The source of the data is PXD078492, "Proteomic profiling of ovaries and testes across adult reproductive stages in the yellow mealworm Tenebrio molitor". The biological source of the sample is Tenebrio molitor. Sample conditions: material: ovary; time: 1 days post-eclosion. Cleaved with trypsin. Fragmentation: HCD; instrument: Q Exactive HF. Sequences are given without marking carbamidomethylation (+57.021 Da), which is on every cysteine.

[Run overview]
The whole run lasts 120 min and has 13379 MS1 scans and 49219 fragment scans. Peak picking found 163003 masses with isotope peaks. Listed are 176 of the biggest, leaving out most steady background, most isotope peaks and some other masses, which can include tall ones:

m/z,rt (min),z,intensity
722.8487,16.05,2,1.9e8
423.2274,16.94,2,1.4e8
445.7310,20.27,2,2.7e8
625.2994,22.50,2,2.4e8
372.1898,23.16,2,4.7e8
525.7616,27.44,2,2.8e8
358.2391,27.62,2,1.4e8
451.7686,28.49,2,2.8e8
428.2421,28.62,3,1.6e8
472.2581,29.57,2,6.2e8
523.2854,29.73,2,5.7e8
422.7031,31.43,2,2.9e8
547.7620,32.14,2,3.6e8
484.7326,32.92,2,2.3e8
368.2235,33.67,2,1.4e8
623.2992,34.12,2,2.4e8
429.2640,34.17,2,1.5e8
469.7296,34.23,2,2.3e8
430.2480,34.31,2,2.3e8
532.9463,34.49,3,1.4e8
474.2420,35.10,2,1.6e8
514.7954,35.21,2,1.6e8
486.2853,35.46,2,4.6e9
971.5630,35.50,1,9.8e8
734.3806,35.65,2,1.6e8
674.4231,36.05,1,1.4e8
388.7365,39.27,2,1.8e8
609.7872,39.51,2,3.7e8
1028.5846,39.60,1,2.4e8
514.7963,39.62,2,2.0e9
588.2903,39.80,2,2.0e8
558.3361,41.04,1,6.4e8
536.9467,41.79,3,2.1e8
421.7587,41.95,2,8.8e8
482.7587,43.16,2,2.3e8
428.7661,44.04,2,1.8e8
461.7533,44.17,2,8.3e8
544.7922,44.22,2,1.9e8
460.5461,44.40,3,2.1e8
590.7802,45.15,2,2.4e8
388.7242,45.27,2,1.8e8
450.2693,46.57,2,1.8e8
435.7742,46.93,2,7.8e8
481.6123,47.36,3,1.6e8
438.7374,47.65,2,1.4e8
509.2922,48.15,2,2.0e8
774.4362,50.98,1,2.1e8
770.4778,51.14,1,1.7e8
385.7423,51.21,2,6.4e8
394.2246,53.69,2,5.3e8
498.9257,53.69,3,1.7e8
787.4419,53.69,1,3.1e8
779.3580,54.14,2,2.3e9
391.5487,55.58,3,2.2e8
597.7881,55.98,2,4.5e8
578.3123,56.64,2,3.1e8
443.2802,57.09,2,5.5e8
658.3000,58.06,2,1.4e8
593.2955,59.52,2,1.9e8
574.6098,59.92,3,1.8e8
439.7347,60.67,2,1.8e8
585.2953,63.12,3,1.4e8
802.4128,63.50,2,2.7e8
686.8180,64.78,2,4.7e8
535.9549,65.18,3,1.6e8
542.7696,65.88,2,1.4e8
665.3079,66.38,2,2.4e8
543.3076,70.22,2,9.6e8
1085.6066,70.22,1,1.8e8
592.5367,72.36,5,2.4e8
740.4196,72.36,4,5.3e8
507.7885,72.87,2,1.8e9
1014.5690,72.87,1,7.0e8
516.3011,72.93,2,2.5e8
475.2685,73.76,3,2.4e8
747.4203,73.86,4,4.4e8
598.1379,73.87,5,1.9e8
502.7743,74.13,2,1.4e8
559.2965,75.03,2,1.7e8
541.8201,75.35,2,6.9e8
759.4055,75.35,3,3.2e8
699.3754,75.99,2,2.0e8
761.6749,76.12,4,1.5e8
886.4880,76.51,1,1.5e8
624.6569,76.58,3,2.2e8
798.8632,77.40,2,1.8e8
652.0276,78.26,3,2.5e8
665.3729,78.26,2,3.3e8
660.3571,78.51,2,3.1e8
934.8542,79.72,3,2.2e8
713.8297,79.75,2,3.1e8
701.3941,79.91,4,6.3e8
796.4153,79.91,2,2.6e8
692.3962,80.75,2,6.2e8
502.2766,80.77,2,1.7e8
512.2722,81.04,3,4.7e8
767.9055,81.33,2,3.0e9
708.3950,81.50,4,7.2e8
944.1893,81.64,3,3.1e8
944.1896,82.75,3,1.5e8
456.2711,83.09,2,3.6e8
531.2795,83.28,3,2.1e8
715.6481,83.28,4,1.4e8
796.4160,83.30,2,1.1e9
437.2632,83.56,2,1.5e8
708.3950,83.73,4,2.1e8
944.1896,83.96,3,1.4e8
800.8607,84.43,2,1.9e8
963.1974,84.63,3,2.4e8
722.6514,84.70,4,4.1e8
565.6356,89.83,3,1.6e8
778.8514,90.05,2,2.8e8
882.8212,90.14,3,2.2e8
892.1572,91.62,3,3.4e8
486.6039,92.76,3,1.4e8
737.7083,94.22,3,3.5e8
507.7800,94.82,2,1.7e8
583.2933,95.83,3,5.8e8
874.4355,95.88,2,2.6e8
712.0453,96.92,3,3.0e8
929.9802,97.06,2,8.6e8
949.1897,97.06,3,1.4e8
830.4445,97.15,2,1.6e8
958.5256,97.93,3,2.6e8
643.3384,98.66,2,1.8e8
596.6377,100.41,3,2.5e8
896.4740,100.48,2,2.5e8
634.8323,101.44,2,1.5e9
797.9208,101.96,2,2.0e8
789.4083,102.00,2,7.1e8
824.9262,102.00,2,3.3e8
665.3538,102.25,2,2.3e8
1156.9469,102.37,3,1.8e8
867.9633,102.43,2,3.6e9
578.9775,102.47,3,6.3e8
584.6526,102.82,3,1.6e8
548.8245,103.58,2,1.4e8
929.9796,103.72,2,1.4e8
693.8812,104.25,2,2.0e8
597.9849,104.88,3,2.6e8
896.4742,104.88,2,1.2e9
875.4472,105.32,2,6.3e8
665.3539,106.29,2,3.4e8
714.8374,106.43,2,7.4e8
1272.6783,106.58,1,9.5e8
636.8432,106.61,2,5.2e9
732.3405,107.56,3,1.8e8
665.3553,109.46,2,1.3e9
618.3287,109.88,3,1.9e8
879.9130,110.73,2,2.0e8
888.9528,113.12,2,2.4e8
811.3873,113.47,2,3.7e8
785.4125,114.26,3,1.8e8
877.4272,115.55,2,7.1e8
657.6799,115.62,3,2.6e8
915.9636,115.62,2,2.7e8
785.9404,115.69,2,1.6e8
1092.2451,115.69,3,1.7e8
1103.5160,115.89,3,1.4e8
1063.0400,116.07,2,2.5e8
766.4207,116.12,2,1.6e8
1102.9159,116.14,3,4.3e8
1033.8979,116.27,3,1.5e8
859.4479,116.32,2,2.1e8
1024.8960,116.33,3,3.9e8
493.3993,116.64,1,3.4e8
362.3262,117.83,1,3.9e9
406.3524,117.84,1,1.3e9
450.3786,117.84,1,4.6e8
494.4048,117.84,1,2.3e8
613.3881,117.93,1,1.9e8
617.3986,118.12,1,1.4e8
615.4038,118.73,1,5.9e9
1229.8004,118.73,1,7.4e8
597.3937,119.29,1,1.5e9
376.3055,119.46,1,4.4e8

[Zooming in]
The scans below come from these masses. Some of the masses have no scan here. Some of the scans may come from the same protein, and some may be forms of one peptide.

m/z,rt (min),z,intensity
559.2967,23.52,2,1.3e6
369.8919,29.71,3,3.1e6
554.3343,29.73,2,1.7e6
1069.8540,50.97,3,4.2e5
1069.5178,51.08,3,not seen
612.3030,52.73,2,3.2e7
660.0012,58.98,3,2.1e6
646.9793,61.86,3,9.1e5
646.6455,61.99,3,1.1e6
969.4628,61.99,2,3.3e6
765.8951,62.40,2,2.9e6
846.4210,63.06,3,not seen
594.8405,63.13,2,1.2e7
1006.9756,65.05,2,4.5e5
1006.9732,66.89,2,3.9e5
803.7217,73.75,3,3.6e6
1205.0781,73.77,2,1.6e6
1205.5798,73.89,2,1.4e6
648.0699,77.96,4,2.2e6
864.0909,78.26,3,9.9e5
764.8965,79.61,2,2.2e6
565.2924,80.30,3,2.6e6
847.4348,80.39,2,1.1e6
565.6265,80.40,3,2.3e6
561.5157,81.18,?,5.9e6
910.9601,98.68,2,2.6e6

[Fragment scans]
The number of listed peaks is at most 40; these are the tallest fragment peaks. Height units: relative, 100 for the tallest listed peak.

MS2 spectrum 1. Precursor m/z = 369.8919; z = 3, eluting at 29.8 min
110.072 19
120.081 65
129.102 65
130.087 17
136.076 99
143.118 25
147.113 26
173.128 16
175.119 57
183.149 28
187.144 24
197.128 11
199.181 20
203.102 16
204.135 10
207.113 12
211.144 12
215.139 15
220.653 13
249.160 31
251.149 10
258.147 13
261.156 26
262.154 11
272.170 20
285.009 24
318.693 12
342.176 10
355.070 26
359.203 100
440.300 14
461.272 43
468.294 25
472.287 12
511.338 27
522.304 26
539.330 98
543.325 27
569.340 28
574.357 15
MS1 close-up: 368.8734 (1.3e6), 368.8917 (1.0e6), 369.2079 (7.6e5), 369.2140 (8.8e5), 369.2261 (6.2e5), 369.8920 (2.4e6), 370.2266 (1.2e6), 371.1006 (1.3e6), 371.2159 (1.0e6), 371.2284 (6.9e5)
Peak identities:
175.119 y1
262.154 y2
359.203 y3
472.287 y4
569.340 y5
468.294 b4
539.330 b5
318.693 b6++
342.176 y3-NH3
522.304 b5-NH3
440.300 a4
511.338 a5
Likeliest peptide: TRPIAPLPSR
Est. probability: 99%
Close rivals: nothing close
From: Nucleoprotein TPR (GEV33_006756, A0A8J6LCZ2)

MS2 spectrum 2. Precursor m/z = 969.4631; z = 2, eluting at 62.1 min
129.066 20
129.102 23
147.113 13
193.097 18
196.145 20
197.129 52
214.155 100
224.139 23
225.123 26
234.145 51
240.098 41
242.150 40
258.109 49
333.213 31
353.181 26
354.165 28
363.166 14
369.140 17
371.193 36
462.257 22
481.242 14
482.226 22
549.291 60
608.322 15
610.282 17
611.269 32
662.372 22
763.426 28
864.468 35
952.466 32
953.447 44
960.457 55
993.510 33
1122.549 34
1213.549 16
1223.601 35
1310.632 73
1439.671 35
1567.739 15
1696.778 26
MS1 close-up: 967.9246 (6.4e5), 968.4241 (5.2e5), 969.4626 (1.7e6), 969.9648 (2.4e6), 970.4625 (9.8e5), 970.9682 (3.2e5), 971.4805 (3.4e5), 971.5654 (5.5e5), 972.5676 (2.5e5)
Peak identities:
147.113 y1
234.145 y2
333.213 y3
462.257 y4
549.291 y5
662.372 y6
763.426 y7
864.468 y8
993.510 y9
1122.549 y10
1223.601 y11
1310.632 y12
1439.671 y13
1567.739 y14
1696.778 y15
242.150 b2
371.193 b3
129.102 y1-H2O
224.139 b2-H2O
225.123 b2-NH3
353.181 b3-H2O
354.165 b3-NH3
481.242 b4-H2O
482.226 b4-NH3
610.282 b5-H2O
611.269 b5-NH3
214.155 a2
960.457 precursor-H2O++
240.098 int. EQ-H2O
258.109 int. EQ
Likeliest peptide: QIEQESTEETTLSEVSK
Est. probability: 99%
Close rivals: nothing close
From: Uncharacterized protein (GEV33_011223, A0A8J6LA02)

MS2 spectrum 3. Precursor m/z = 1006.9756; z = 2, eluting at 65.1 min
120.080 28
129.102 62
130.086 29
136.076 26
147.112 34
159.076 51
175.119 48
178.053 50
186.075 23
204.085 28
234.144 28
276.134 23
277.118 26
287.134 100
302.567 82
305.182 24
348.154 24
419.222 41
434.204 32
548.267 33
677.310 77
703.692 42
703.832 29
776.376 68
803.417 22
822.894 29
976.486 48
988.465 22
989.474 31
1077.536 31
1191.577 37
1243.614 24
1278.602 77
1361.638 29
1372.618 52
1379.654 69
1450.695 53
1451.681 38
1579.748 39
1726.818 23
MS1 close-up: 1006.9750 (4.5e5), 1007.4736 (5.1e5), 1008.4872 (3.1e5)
Peak identities:
147.112 y1
234.144 y2
305.182 y3
419.222 y4
548.267 y5
677.310 y6
776.376 y7
976.486 y9
1077.536 y10
1191.577 y11
1278.602 y12
1379.654 y13
1450.695 y14
1579.748 y15
1726.818 y16
159.076 b2
287.134 b3
434.204 b4
129.102 y1-H2O
130.086 y1-NH3
1361.638 y13-H2O
276.134 int. QF
277.118 int. FE
348.154 int. FEA
120.080 Imm-F
Likeliest peptide: SAQFEATSNTSIVEENASK
Est. probability: 99%
Close rivals: nothing close
From: Uncharacterized protein (GEV33_011223, A0A8J6LA02)

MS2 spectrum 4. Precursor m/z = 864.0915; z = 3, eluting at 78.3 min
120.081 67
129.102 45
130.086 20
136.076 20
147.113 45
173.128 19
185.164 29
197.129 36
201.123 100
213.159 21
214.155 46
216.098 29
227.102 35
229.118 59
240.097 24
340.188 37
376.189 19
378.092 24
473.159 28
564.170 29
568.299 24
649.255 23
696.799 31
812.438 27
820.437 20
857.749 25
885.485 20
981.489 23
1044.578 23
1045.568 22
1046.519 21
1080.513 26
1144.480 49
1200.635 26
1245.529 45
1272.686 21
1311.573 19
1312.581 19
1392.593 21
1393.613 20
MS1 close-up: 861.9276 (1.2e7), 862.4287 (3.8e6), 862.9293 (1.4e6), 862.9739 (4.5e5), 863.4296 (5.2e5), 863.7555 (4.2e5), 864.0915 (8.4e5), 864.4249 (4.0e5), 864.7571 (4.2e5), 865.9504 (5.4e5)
Peak identities:
147.113 y1
885.485 y8
1200.635 y11
981.489 y18++
129.102 y1-H2O
130.086 y1-NH3
214.155 a2
857.749 precursor-H2O+++
Likeliest peptide: QIEQESTEETTLSEVSKDLGHTK selected as M+1
Est. probability: 60%
Close rivals: another sequence or form [40%]
From: Uncharacterized protein (GEV33_011223, A0A8J6LA02), if the peptide is right

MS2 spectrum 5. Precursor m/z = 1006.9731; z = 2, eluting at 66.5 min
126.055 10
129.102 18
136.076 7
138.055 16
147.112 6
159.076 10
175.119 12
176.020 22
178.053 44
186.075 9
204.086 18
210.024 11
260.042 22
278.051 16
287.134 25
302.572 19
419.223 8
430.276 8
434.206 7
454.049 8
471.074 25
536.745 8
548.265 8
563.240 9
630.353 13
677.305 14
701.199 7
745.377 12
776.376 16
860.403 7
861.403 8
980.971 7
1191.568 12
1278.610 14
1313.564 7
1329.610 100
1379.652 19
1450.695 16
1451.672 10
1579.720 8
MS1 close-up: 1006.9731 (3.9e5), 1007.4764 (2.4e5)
Same precursor as scan 3. Recurring here: scan 3's y5, y6, y7, y11, y12, y13, y14 and y15.
Peak identities:
147.112 y1
419.223 y4
548.265 y5
677.305 y6
776.376 y7
1191.568 y11
1278.610 y12
1379.652 y13
1450.695 y14
1579.720 y15
159.076 b2
287.134 b3
434.206 b4
563.240 b5
129.102 y1-H2O
Likeliest peptide: SAQFEATSNTSIVEENASK
Est. probability: 99%
Close rivals: nothing close
From: Uncharacterized protein (GEV33_011223, A0A8J6LA02)

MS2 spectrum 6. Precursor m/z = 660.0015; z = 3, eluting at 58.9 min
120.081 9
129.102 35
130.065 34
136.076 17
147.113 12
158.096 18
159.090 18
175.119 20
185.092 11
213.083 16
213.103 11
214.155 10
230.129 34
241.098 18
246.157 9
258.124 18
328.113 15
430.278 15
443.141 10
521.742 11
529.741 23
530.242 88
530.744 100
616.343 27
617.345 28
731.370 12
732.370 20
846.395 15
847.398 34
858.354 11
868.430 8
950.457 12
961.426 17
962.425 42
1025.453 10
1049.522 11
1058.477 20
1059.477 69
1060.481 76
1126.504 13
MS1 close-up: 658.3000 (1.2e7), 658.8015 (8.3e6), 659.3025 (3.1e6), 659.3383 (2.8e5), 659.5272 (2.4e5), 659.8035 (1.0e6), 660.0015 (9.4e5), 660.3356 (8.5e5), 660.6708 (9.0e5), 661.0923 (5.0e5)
Peak identities:
147.113 y1
1025.453 y8
1126.504 y9
129.102 y1-H2O
136.076 Imm-Y
Likeliest peptide: LNQQIAALTDENDNYKK
Est. probability: 60%
Close rivals: another sequence or form [40%]
From: Nucleoprotein TPR (GEV33_006756, A0A8J6LCZ2), if the peptide is right

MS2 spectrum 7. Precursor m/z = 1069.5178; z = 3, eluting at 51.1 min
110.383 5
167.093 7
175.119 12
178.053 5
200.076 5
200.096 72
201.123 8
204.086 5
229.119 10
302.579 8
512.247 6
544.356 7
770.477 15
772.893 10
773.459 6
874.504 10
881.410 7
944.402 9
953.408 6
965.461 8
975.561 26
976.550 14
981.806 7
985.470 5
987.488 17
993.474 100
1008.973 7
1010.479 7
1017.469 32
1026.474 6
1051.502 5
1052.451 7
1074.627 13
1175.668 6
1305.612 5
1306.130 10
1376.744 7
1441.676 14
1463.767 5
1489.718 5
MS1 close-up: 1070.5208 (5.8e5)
Peak identities:
175.119 y1
544.356 y5
773.459 y7
874.504 y8
975.561 y9
1074.627 y10
1175.668 y11
1376.744 y13
1463.767 y14
1305.612 y26++
1489.718 y30++
993.474 y30+++
229.119 b2
201.123 a2
Likeliest peptide: VEPPSSGPTQEQGTSSSSSSNTVTTTQAGLKR
Est. probability: 90%
Close rivals: nothing close
From: Nucleoprotein TPR (GEV33_006756, A0A8J6LCZ2)

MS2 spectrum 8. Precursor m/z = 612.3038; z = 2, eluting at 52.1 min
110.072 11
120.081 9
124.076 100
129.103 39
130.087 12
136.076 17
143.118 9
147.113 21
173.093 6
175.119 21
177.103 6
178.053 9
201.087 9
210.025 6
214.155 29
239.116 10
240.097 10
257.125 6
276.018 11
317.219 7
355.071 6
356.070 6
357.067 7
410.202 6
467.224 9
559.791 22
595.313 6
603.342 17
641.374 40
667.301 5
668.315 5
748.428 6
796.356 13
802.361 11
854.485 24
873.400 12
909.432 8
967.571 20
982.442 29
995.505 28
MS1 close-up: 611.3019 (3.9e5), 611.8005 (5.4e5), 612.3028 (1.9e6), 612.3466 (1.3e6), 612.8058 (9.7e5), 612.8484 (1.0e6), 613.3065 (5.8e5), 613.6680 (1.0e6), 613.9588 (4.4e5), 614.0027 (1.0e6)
Peak identities:
175.119 y1
467.224 y3
667.301 y5
796.356 y6
909.432 y7
201.087 b2
173.093 a2
136.076 Imm-Y
Likeliest peptide: AEIIEAEYER selected as M+1
Est. probability: 90%
Close rivals: nothing close
From: Nucleoprotein TPR (GEV33_006756, A0A8J6LCZ2)

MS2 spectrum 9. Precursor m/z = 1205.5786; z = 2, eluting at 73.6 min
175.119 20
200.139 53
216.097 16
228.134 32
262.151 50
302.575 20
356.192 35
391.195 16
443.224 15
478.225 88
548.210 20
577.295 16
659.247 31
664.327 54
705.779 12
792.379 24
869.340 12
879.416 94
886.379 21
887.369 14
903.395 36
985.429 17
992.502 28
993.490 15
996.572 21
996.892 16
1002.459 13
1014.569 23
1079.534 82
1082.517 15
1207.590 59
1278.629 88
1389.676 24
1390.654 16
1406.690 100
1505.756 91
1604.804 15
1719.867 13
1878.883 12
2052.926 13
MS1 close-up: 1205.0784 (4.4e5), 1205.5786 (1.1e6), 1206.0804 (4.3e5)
Peak identities:
175.119 y1
262.151 y2
391.195 y3
478.225 y4
577.295 y5
664.327 y6
792.379 y7
879.416 y8
992.502 y9
1079.534 y10
1207.590 y11
1278.629 y12
1406.690 y13
1505.756 y14
1878.883 y17
228.134 b2
356.192 b3
443.224 b4
903.395 b8
1002.459 b9
1389.676 y13-NH3
886.379 b8-NH3
985.429 b9-NH3
200.139 a2
216.097 int. QS
Likeliest peptide: NIQSSCNVVQAQSLSQSVSESR selected as M+2
Est. probability: 99%
Close rivals: nothing close
From: Uncharacterized protein (GEV33_011223, A0A8J6LA02)

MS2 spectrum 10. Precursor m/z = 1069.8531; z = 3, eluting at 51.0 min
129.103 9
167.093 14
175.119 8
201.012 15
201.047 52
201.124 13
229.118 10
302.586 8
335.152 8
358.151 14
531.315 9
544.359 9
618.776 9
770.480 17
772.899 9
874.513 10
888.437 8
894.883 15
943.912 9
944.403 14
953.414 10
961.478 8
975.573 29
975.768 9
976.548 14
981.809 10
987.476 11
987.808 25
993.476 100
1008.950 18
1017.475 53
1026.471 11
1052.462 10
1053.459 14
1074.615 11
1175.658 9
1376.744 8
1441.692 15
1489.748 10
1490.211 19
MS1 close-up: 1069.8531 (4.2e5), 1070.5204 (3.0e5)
Peak identities:
175.119 y1
544.359 y5
874.513 y8
975.573 y9
1074.615 y10
1175.658 y11
1376.744 y13
1489.748 y30++
993.476 y30+++
229.118 b2
201.124 a2
Likeliest peptide: VEPPSSGPTQEQGTSSSSSSNTVTTTQAGLKR selected as M+1
Est. probability: 80%
Close rivals: another sequence or form [20%]
From: Nucleoprotein TPR (GEV33_006756, A0A8J6LCZ2), if the peptide is right

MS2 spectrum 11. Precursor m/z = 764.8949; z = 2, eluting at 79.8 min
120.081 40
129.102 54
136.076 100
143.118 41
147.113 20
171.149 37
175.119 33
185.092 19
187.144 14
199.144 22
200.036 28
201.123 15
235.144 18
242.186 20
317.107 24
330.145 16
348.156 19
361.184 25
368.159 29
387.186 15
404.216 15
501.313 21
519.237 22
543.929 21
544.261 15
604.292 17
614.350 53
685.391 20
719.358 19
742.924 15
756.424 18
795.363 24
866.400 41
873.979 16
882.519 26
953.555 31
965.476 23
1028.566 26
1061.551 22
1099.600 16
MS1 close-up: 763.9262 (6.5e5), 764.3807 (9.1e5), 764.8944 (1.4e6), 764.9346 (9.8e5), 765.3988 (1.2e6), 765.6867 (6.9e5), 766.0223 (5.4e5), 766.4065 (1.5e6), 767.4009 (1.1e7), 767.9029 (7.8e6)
Peak identities:
147.113 y1
404.216 y3
614.350 y5
685.391 y6
1028.566 y9
1099.600 y10
317.107 b3
129.102 y1-H2O
387.186 y3-NH3
Likeliest peptide: SDNLATELAPIQEK
Est. probability: 99%
Close rivals: nothing close
From: Nucleoprotein TPR (GEV33_006756, A0A8J6LCZ2)

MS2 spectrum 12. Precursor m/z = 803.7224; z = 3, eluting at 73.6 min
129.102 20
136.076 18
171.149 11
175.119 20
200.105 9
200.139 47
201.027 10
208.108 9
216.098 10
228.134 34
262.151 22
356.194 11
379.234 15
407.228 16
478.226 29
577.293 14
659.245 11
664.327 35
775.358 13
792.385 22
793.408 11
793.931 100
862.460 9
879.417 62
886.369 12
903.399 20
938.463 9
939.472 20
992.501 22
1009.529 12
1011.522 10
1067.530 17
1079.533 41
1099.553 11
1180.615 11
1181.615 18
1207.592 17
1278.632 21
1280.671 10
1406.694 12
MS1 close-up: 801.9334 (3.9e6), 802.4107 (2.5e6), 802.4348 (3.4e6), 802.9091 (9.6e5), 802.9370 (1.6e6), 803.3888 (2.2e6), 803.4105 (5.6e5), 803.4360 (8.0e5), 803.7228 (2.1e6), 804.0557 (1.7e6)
Peak identities:
175.119 y1
262.151 y2
478.226 y4
577.293 y5
664.327 y6
792.385 y7
879.417 y8
992.501 y9
1079.533 y10
1207.592 y11
1278.632 y12
1406.694 y13
228.134 b2
356.194 b3
903.399 b8
775.358 y7-NH3
886.369 b8-NH3
200.139 a2
216.098 int. QS
Likeliest peptide: NIQSSCNVVQAQSLSQSVSESR selected as M+1
Est. probability: 99%
Close rivals: nothing close
From: Uncharacterized protein (GEV33_011223, A0A8J6LA02)

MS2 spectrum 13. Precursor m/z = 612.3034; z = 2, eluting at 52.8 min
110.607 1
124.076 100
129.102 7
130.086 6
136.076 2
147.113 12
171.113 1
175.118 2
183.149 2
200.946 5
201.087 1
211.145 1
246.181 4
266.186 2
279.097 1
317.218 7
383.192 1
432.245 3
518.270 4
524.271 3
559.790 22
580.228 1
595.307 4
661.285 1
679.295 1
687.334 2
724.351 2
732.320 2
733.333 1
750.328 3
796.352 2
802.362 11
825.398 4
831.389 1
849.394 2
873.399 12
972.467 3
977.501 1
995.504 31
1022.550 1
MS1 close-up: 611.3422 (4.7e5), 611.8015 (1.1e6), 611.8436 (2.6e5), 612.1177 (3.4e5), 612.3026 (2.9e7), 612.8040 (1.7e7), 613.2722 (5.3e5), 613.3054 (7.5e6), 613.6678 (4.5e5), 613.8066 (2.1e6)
Peak identities:
175.118 y1
796.352 y6
201.087 b2
136.076 Imm-Y
Likeliest peptide: AEIIEAEYER selected as M+1
Est. probability: 30%
Close rivals: another sequence or form [70%]
From: Nucleoprotein TPR (GEV33_006756, A0A8J6LCZ2), if the peptide is right

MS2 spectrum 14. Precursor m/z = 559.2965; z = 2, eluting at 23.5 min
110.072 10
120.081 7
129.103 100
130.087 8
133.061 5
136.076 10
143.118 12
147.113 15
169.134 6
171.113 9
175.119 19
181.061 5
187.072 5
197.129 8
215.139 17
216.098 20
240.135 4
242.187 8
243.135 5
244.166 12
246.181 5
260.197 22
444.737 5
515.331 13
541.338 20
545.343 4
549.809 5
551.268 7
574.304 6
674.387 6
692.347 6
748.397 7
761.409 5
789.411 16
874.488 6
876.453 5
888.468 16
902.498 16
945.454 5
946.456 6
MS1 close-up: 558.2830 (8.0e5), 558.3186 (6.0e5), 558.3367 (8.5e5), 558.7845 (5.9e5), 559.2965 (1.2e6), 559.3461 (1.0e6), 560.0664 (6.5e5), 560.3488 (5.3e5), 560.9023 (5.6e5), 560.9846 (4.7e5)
Peak identities:
175.119 y1
545.343 y4
674.387 y5
789.411 y6
902.498 y7
216.098 b2
Likeliest peptide: SQIDELKER
Est. probability: 95%
Close rivals: nothing close
From: Nucleoprotein TPR (GEV33_006756, A0A8J6LCZ2)

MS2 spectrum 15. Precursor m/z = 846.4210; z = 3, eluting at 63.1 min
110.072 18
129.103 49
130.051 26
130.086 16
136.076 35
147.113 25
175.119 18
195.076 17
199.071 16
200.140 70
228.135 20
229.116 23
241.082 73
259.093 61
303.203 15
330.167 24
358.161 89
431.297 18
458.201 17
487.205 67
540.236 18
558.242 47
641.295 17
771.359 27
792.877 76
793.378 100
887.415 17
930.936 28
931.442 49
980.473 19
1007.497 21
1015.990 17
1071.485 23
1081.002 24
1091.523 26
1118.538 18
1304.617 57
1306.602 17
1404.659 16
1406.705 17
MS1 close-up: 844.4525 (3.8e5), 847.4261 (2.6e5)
Peak identities:
147.113 y1
1007.497 y9
1406.705 y13
228.135 b2
129.103 y1-H2O
130.086 y1-NH3
200.140 a2
Likeliest peptide: NIQSSCNVVQAQSLSQSVSESRK selected as M+1
Est. probability: 55%
Close rivals: another sequence or form [45%]
From: Uncharacterized protein (GEV33_011223, A0A8J6LA02), if the peptide is right

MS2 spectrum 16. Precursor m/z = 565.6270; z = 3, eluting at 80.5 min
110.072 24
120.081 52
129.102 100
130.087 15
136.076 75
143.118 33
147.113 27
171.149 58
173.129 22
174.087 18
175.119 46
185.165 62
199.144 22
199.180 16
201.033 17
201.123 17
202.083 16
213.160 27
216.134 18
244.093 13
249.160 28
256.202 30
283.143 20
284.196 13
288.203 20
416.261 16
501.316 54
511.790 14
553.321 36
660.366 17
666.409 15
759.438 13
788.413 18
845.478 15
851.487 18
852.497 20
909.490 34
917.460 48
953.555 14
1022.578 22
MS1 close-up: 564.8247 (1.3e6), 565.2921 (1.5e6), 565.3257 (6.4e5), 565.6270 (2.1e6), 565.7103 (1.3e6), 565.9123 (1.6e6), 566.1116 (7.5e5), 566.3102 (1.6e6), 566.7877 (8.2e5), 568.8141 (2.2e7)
Peak identities:
175.119 y1
288.203 y2
416.261 y3
553.321 y4
666.409 y5
909.490 y7
1022.578 y8
511.790 y8++
202.083 b2
174.087 a2
110.072 Imm-H
Likeliest peptide: NSNDQLLNEIHQLR selected as M+1
Est. probability: 99%
Close rivals: nothing close
From: Nucleoprotein TPR (GEV33_006756, A0A8J6LCZ2)

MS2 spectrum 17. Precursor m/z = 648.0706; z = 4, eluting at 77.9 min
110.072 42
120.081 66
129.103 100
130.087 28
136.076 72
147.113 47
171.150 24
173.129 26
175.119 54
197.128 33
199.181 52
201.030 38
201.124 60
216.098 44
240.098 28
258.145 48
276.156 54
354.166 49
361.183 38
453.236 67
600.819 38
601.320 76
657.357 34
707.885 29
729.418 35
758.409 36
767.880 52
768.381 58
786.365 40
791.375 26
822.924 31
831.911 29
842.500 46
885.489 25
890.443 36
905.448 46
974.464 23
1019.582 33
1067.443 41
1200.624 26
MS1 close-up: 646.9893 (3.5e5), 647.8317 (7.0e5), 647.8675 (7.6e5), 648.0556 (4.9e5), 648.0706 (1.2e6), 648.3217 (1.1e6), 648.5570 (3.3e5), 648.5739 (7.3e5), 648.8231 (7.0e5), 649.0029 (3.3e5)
Against scan 2, the neutral mass is about 651.34 Da heavier. The peaks in common include that scan's y1. Moved by the same mass: scan 2's y2 to 885.489 (y8 here), y5 to 1200.624 (y11 here).
Peak identities:
147.113 y1
885.489 y8
1200.624 y11
600.819 y11++
657.357 y12++
707.885 y13++
758.409 y14++
822.924 y15++
129.103 y1-H2O
130.087 y1-NH3
354.166 b3-NH3
110.072 Imm-H
Likeliest peptide: QIEQESTEETTLSEVSKDLGHTK
Est. probability: 90%
Close rivals: nothing close
From: Uncharacterized protein (GEV33_011223, A0A8J6LA02)

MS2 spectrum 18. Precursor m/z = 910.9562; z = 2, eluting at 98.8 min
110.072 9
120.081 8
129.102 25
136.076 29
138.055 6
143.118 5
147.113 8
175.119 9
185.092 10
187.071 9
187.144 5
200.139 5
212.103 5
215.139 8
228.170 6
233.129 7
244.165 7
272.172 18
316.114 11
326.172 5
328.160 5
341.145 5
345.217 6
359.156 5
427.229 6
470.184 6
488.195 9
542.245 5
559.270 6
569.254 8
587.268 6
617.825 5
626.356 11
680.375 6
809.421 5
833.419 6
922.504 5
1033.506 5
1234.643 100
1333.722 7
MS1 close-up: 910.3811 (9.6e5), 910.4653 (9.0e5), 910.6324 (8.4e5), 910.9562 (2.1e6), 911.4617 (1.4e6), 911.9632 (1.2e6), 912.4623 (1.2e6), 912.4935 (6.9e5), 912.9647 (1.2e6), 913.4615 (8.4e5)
Peak identities:
175.119 y1
680.375 y6
809.421 y7
922.504 y8
1234.643 y11
617.825 y11++
1333.722 y12
359.156 b4
488.195 b5
587.268 b6
212.103 b3-H2O
341.145 b4-H2O
470.184 b5-H2O
569.254 b6-H2O
559.270 a6
185.092 int. PS
187.071 int. GE
316.114 int. GEE
326.172 int. EVP
120.081 Imm-F
Likeliest peptide: ATGEEVPSQLETSFGLR
Est. probability: 90%
Close rivals: nothing close
From: Nucleoprotein TPR (GEV33_006756, A0A8J6LCZ2)

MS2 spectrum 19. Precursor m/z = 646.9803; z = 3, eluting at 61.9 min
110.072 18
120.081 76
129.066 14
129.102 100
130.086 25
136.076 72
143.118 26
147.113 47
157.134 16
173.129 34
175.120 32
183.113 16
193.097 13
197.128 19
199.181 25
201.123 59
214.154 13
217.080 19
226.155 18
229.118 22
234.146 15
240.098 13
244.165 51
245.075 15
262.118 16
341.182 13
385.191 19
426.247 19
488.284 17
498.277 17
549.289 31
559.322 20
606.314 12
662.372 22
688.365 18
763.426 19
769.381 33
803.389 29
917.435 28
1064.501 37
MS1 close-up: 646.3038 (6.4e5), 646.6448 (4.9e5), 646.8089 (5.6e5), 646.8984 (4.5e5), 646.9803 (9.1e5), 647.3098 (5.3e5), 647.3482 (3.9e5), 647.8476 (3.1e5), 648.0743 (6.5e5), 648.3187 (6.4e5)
Peak identities:
147.113 y1
234.146 y2
549.289 y5
662.372 y6
763.426 y7
129.102 y1-H2O
130.086 y1-NH3
214.154 a2
Likeliest peptide: QIEQESTEETTLSEVSK selected as M+1
Est. probability: 90%
Close rivals: nothing close
From: Uncharacterized protein (GEV33_011223, A0A8J6LA02)

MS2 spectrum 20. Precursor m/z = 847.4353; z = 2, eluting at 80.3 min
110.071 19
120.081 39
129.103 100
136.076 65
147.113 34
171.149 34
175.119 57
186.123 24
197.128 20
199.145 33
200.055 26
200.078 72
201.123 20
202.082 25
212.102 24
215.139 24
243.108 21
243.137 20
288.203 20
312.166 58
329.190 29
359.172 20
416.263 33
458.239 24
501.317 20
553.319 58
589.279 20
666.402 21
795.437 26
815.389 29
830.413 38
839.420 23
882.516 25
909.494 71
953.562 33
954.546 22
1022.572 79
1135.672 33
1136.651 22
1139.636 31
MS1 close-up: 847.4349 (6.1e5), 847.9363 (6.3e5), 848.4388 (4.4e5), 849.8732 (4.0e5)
Peak identities:
175.119 y1
288.203 y2
416.263 y3
553.319 y4
666.402 y5
795.437 y6
909.494 y7
1022.572 y8
1135.672 y9
202.082 b2
110.071 Imm-H
Likeliest peptide: NSNDQLLNEIHQLR
Est. probability: 99%
Close rivals: nothing close
From: Nucleoprotein TPR (GEV33_006756, A0A8J6LCZ2)

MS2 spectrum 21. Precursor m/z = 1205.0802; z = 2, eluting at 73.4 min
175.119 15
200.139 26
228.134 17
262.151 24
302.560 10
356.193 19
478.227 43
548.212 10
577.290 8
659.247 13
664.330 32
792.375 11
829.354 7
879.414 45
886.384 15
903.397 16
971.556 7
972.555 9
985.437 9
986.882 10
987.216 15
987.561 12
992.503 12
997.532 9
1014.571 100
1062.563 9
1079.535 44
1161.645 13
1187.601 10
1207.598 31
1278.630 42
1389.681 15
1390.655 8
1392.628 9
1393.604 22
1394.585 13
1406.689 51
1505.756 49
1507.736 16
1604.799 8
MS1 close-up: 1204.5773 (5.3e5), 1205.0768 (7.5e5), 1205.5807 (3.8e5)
Peak identities:
175.119 y1
262.151 y2
478.227 y4
577.290 y5
664.330 y6
879.414 y8
992.503 y9
1079.535 y10
1207.598 y11
1278.630 y12
1406.689 y13
1505.756 y14
228.134 b2
356.193 b3
903.397 b8
985.437 b9-NH3
200.139 a2
Likeliest peptide: NIQSSCNVVQAQSLSQSVSESR selected as M+1
Est. probability: 99%
Close rivals: nothing close
From: Uncharacterized protein (GEV33_011223, A0A8J6LA02)

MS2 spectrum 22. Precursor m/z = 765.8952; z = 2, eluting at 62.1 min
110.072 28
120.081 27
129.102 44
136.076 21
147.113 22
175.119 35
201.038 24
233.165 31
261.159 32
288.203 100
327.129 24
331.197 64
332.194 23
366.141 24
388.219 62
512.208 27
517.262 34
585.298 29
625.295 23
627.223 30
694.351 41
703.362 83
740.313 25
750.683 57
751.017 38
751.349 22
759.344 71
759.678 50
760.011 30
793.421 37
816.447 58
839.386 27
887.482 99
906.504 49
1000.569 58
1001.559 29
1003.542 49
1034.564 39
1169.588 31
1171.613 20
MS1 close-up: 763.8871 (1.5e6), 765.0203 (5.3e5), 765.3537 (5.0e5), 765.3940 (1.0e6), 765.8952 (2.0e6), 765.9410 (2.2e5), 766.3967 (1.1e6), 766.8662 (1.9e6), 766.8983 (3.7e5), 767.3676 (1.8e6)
Peak identities:
147.113 y1
331.197 y3
388.219 y4
517.262 y5
703.362 y7
816.447 y8
887.482 y9
1000.569 y10
129.102 y1-H2O
327.129 b4-H2O
512.208 b6-H2O
625.295 b7-H2O
Likeliest peptide: EAGSGQLAISVEGPSK selected as M+1
Est. probability: 90%
Close rivals: nothing close
Likely also present: SNCHQLVGSFDIR, charge 2, m/z 766.87; its peaks: y1 175.119, y2 288.203, y6 694.351, b6 740.313, y7 793.421, b7 839.386, y8 906.504, y9 1034.564

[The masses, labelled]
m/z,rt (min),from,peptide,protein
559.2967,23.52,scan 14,SQIDELKER,Nucleoprotein TPR (A0A8J6LCZ2)
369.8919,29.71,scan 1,TRPIAPLPSR,Nucleoprotein TPR (A0A8J6LCZ2)
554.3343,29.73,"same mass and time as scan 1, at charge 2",TRPIAPLPSR,Nucleoprotein TPR (A0A8J6LCZ2)
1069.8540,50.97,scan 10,VEPPSSGPTQEQGTSSSSSSNTVTTTQAGLKR selected as M+1 (uncertain),"Nucleoprotein TPR (A0A8J6LCZ2), if the peptide is right"
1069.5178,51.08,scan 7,VEPPSSGPTQEQGTSSSSSSNTVTTTQAGLKR,Nucleoprotein TPR (A0A8J6LCZ2)
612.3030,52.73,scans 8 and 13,AEIIEAEYER selected as M+1,Nucleoprotein TPR (A0A8J6LCZ2)
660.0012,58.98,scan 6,LNQQIAALTDENDNYKK (uncertain),"Nucleoprotein TPR (A0A8J6LCZ2), if the peptide is right"
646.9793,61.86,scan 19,QIEQESTEETTLSEVSK selected as M+1,Uncharacterized protein (A0A8J6LA02)
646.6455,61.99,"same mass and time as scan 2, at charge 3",QIEQESTEETTLSEVSK,Uncharacterized protein (A0A8J6LA02)
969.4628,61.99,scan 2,QIEQESTEETTLSEVSK,Uncharacterized protein (A0A8J6LA02)
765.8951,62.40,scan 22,EAGSGQLAISVEGPSK selected as M+1,-
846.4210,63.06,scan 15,NIQSSCNVVQAQSLSQSVSESRK selected as M+1 (uncertain),"Uncharacterized protein (A0A8J6LA02), if the peptide is right"
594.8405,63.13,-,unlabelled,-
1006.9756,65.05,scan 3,SAQFEATSNTSIVEENASK,Uncharacterized protein (A0A8J6LA02)
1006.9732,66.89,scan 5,SAQFEATSNTSIVEENASK,Uncharacterized protein (A0A8J6LA02)
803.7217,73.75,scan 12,NIQSSCNVVQAQSLSQSVSESR selected as M+1,Uncharacterized protein (A0A8J6LA02)
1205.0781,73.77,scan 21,NIQSSCNVVQAQSLSQSVSESR selected as M+1,Uncharacterized protein (A0A8J6LA02)
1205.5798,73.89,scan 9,NIQSSCNVVQAQSLSQSVSESR selected as M+2,Uncharacterized protein (A0A8J6LA02)
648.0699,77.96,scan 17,QIEQESTEETTLSEVSKDLGHTK,Uncharacterized protein (A0A8J6LA02)
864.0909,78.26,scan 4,QIEQESTEETTLSEVSKDLGHTK selected as M+1 (uncertain),"Uncharacterized protein (A0A8J6LA02), if the peptide is right"
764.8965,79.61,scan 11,SDNLATELAPIQEK,Nucleoprotein TPR (A0A8J6LCZ2)
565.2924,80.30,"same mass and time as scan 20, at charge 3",NSNDQLLNEIHQLR,Nucleoprotein TPR (A0A8J6LCZ2)
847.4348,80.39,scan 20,NSNDQLLNEIHQLR,Nucleoprotein TPR (A0A8J6LCZ2)
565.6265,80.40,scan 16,NSNDQLLNEIHQLR selected as M+1,Nucleoprotein TPR (A0A8J6LCZ2)
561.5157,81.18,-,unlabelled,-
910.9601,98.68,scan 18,ATGEEVPSQLETSFGLR,Nucleoprotein TPR (A0A8J6LCZ2)

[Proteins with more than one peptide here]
- Scans 1, 7, 8, 11, 14, 16, 18 and 20: 7 peptides of Nucleoprotein TPR (GEV33_006756, A0A8J6LCZ2). These scans cover residues 169-182, 336-352, 924-933, 998-1020, 1530-1561 and 1736-1745 of its 2004 residues. Scans 6, 10 and 13 may belong here too.
- Scans 2, 3, 5, 9, 12, 17, 19 and 21: 4 peptides of Uncharacterized protein (GEV33_011223, A0A8J6LA02). These scans cover residues 59-81 and 86-126 of its 1709 residues. Scans 4 and 15 may belong here too.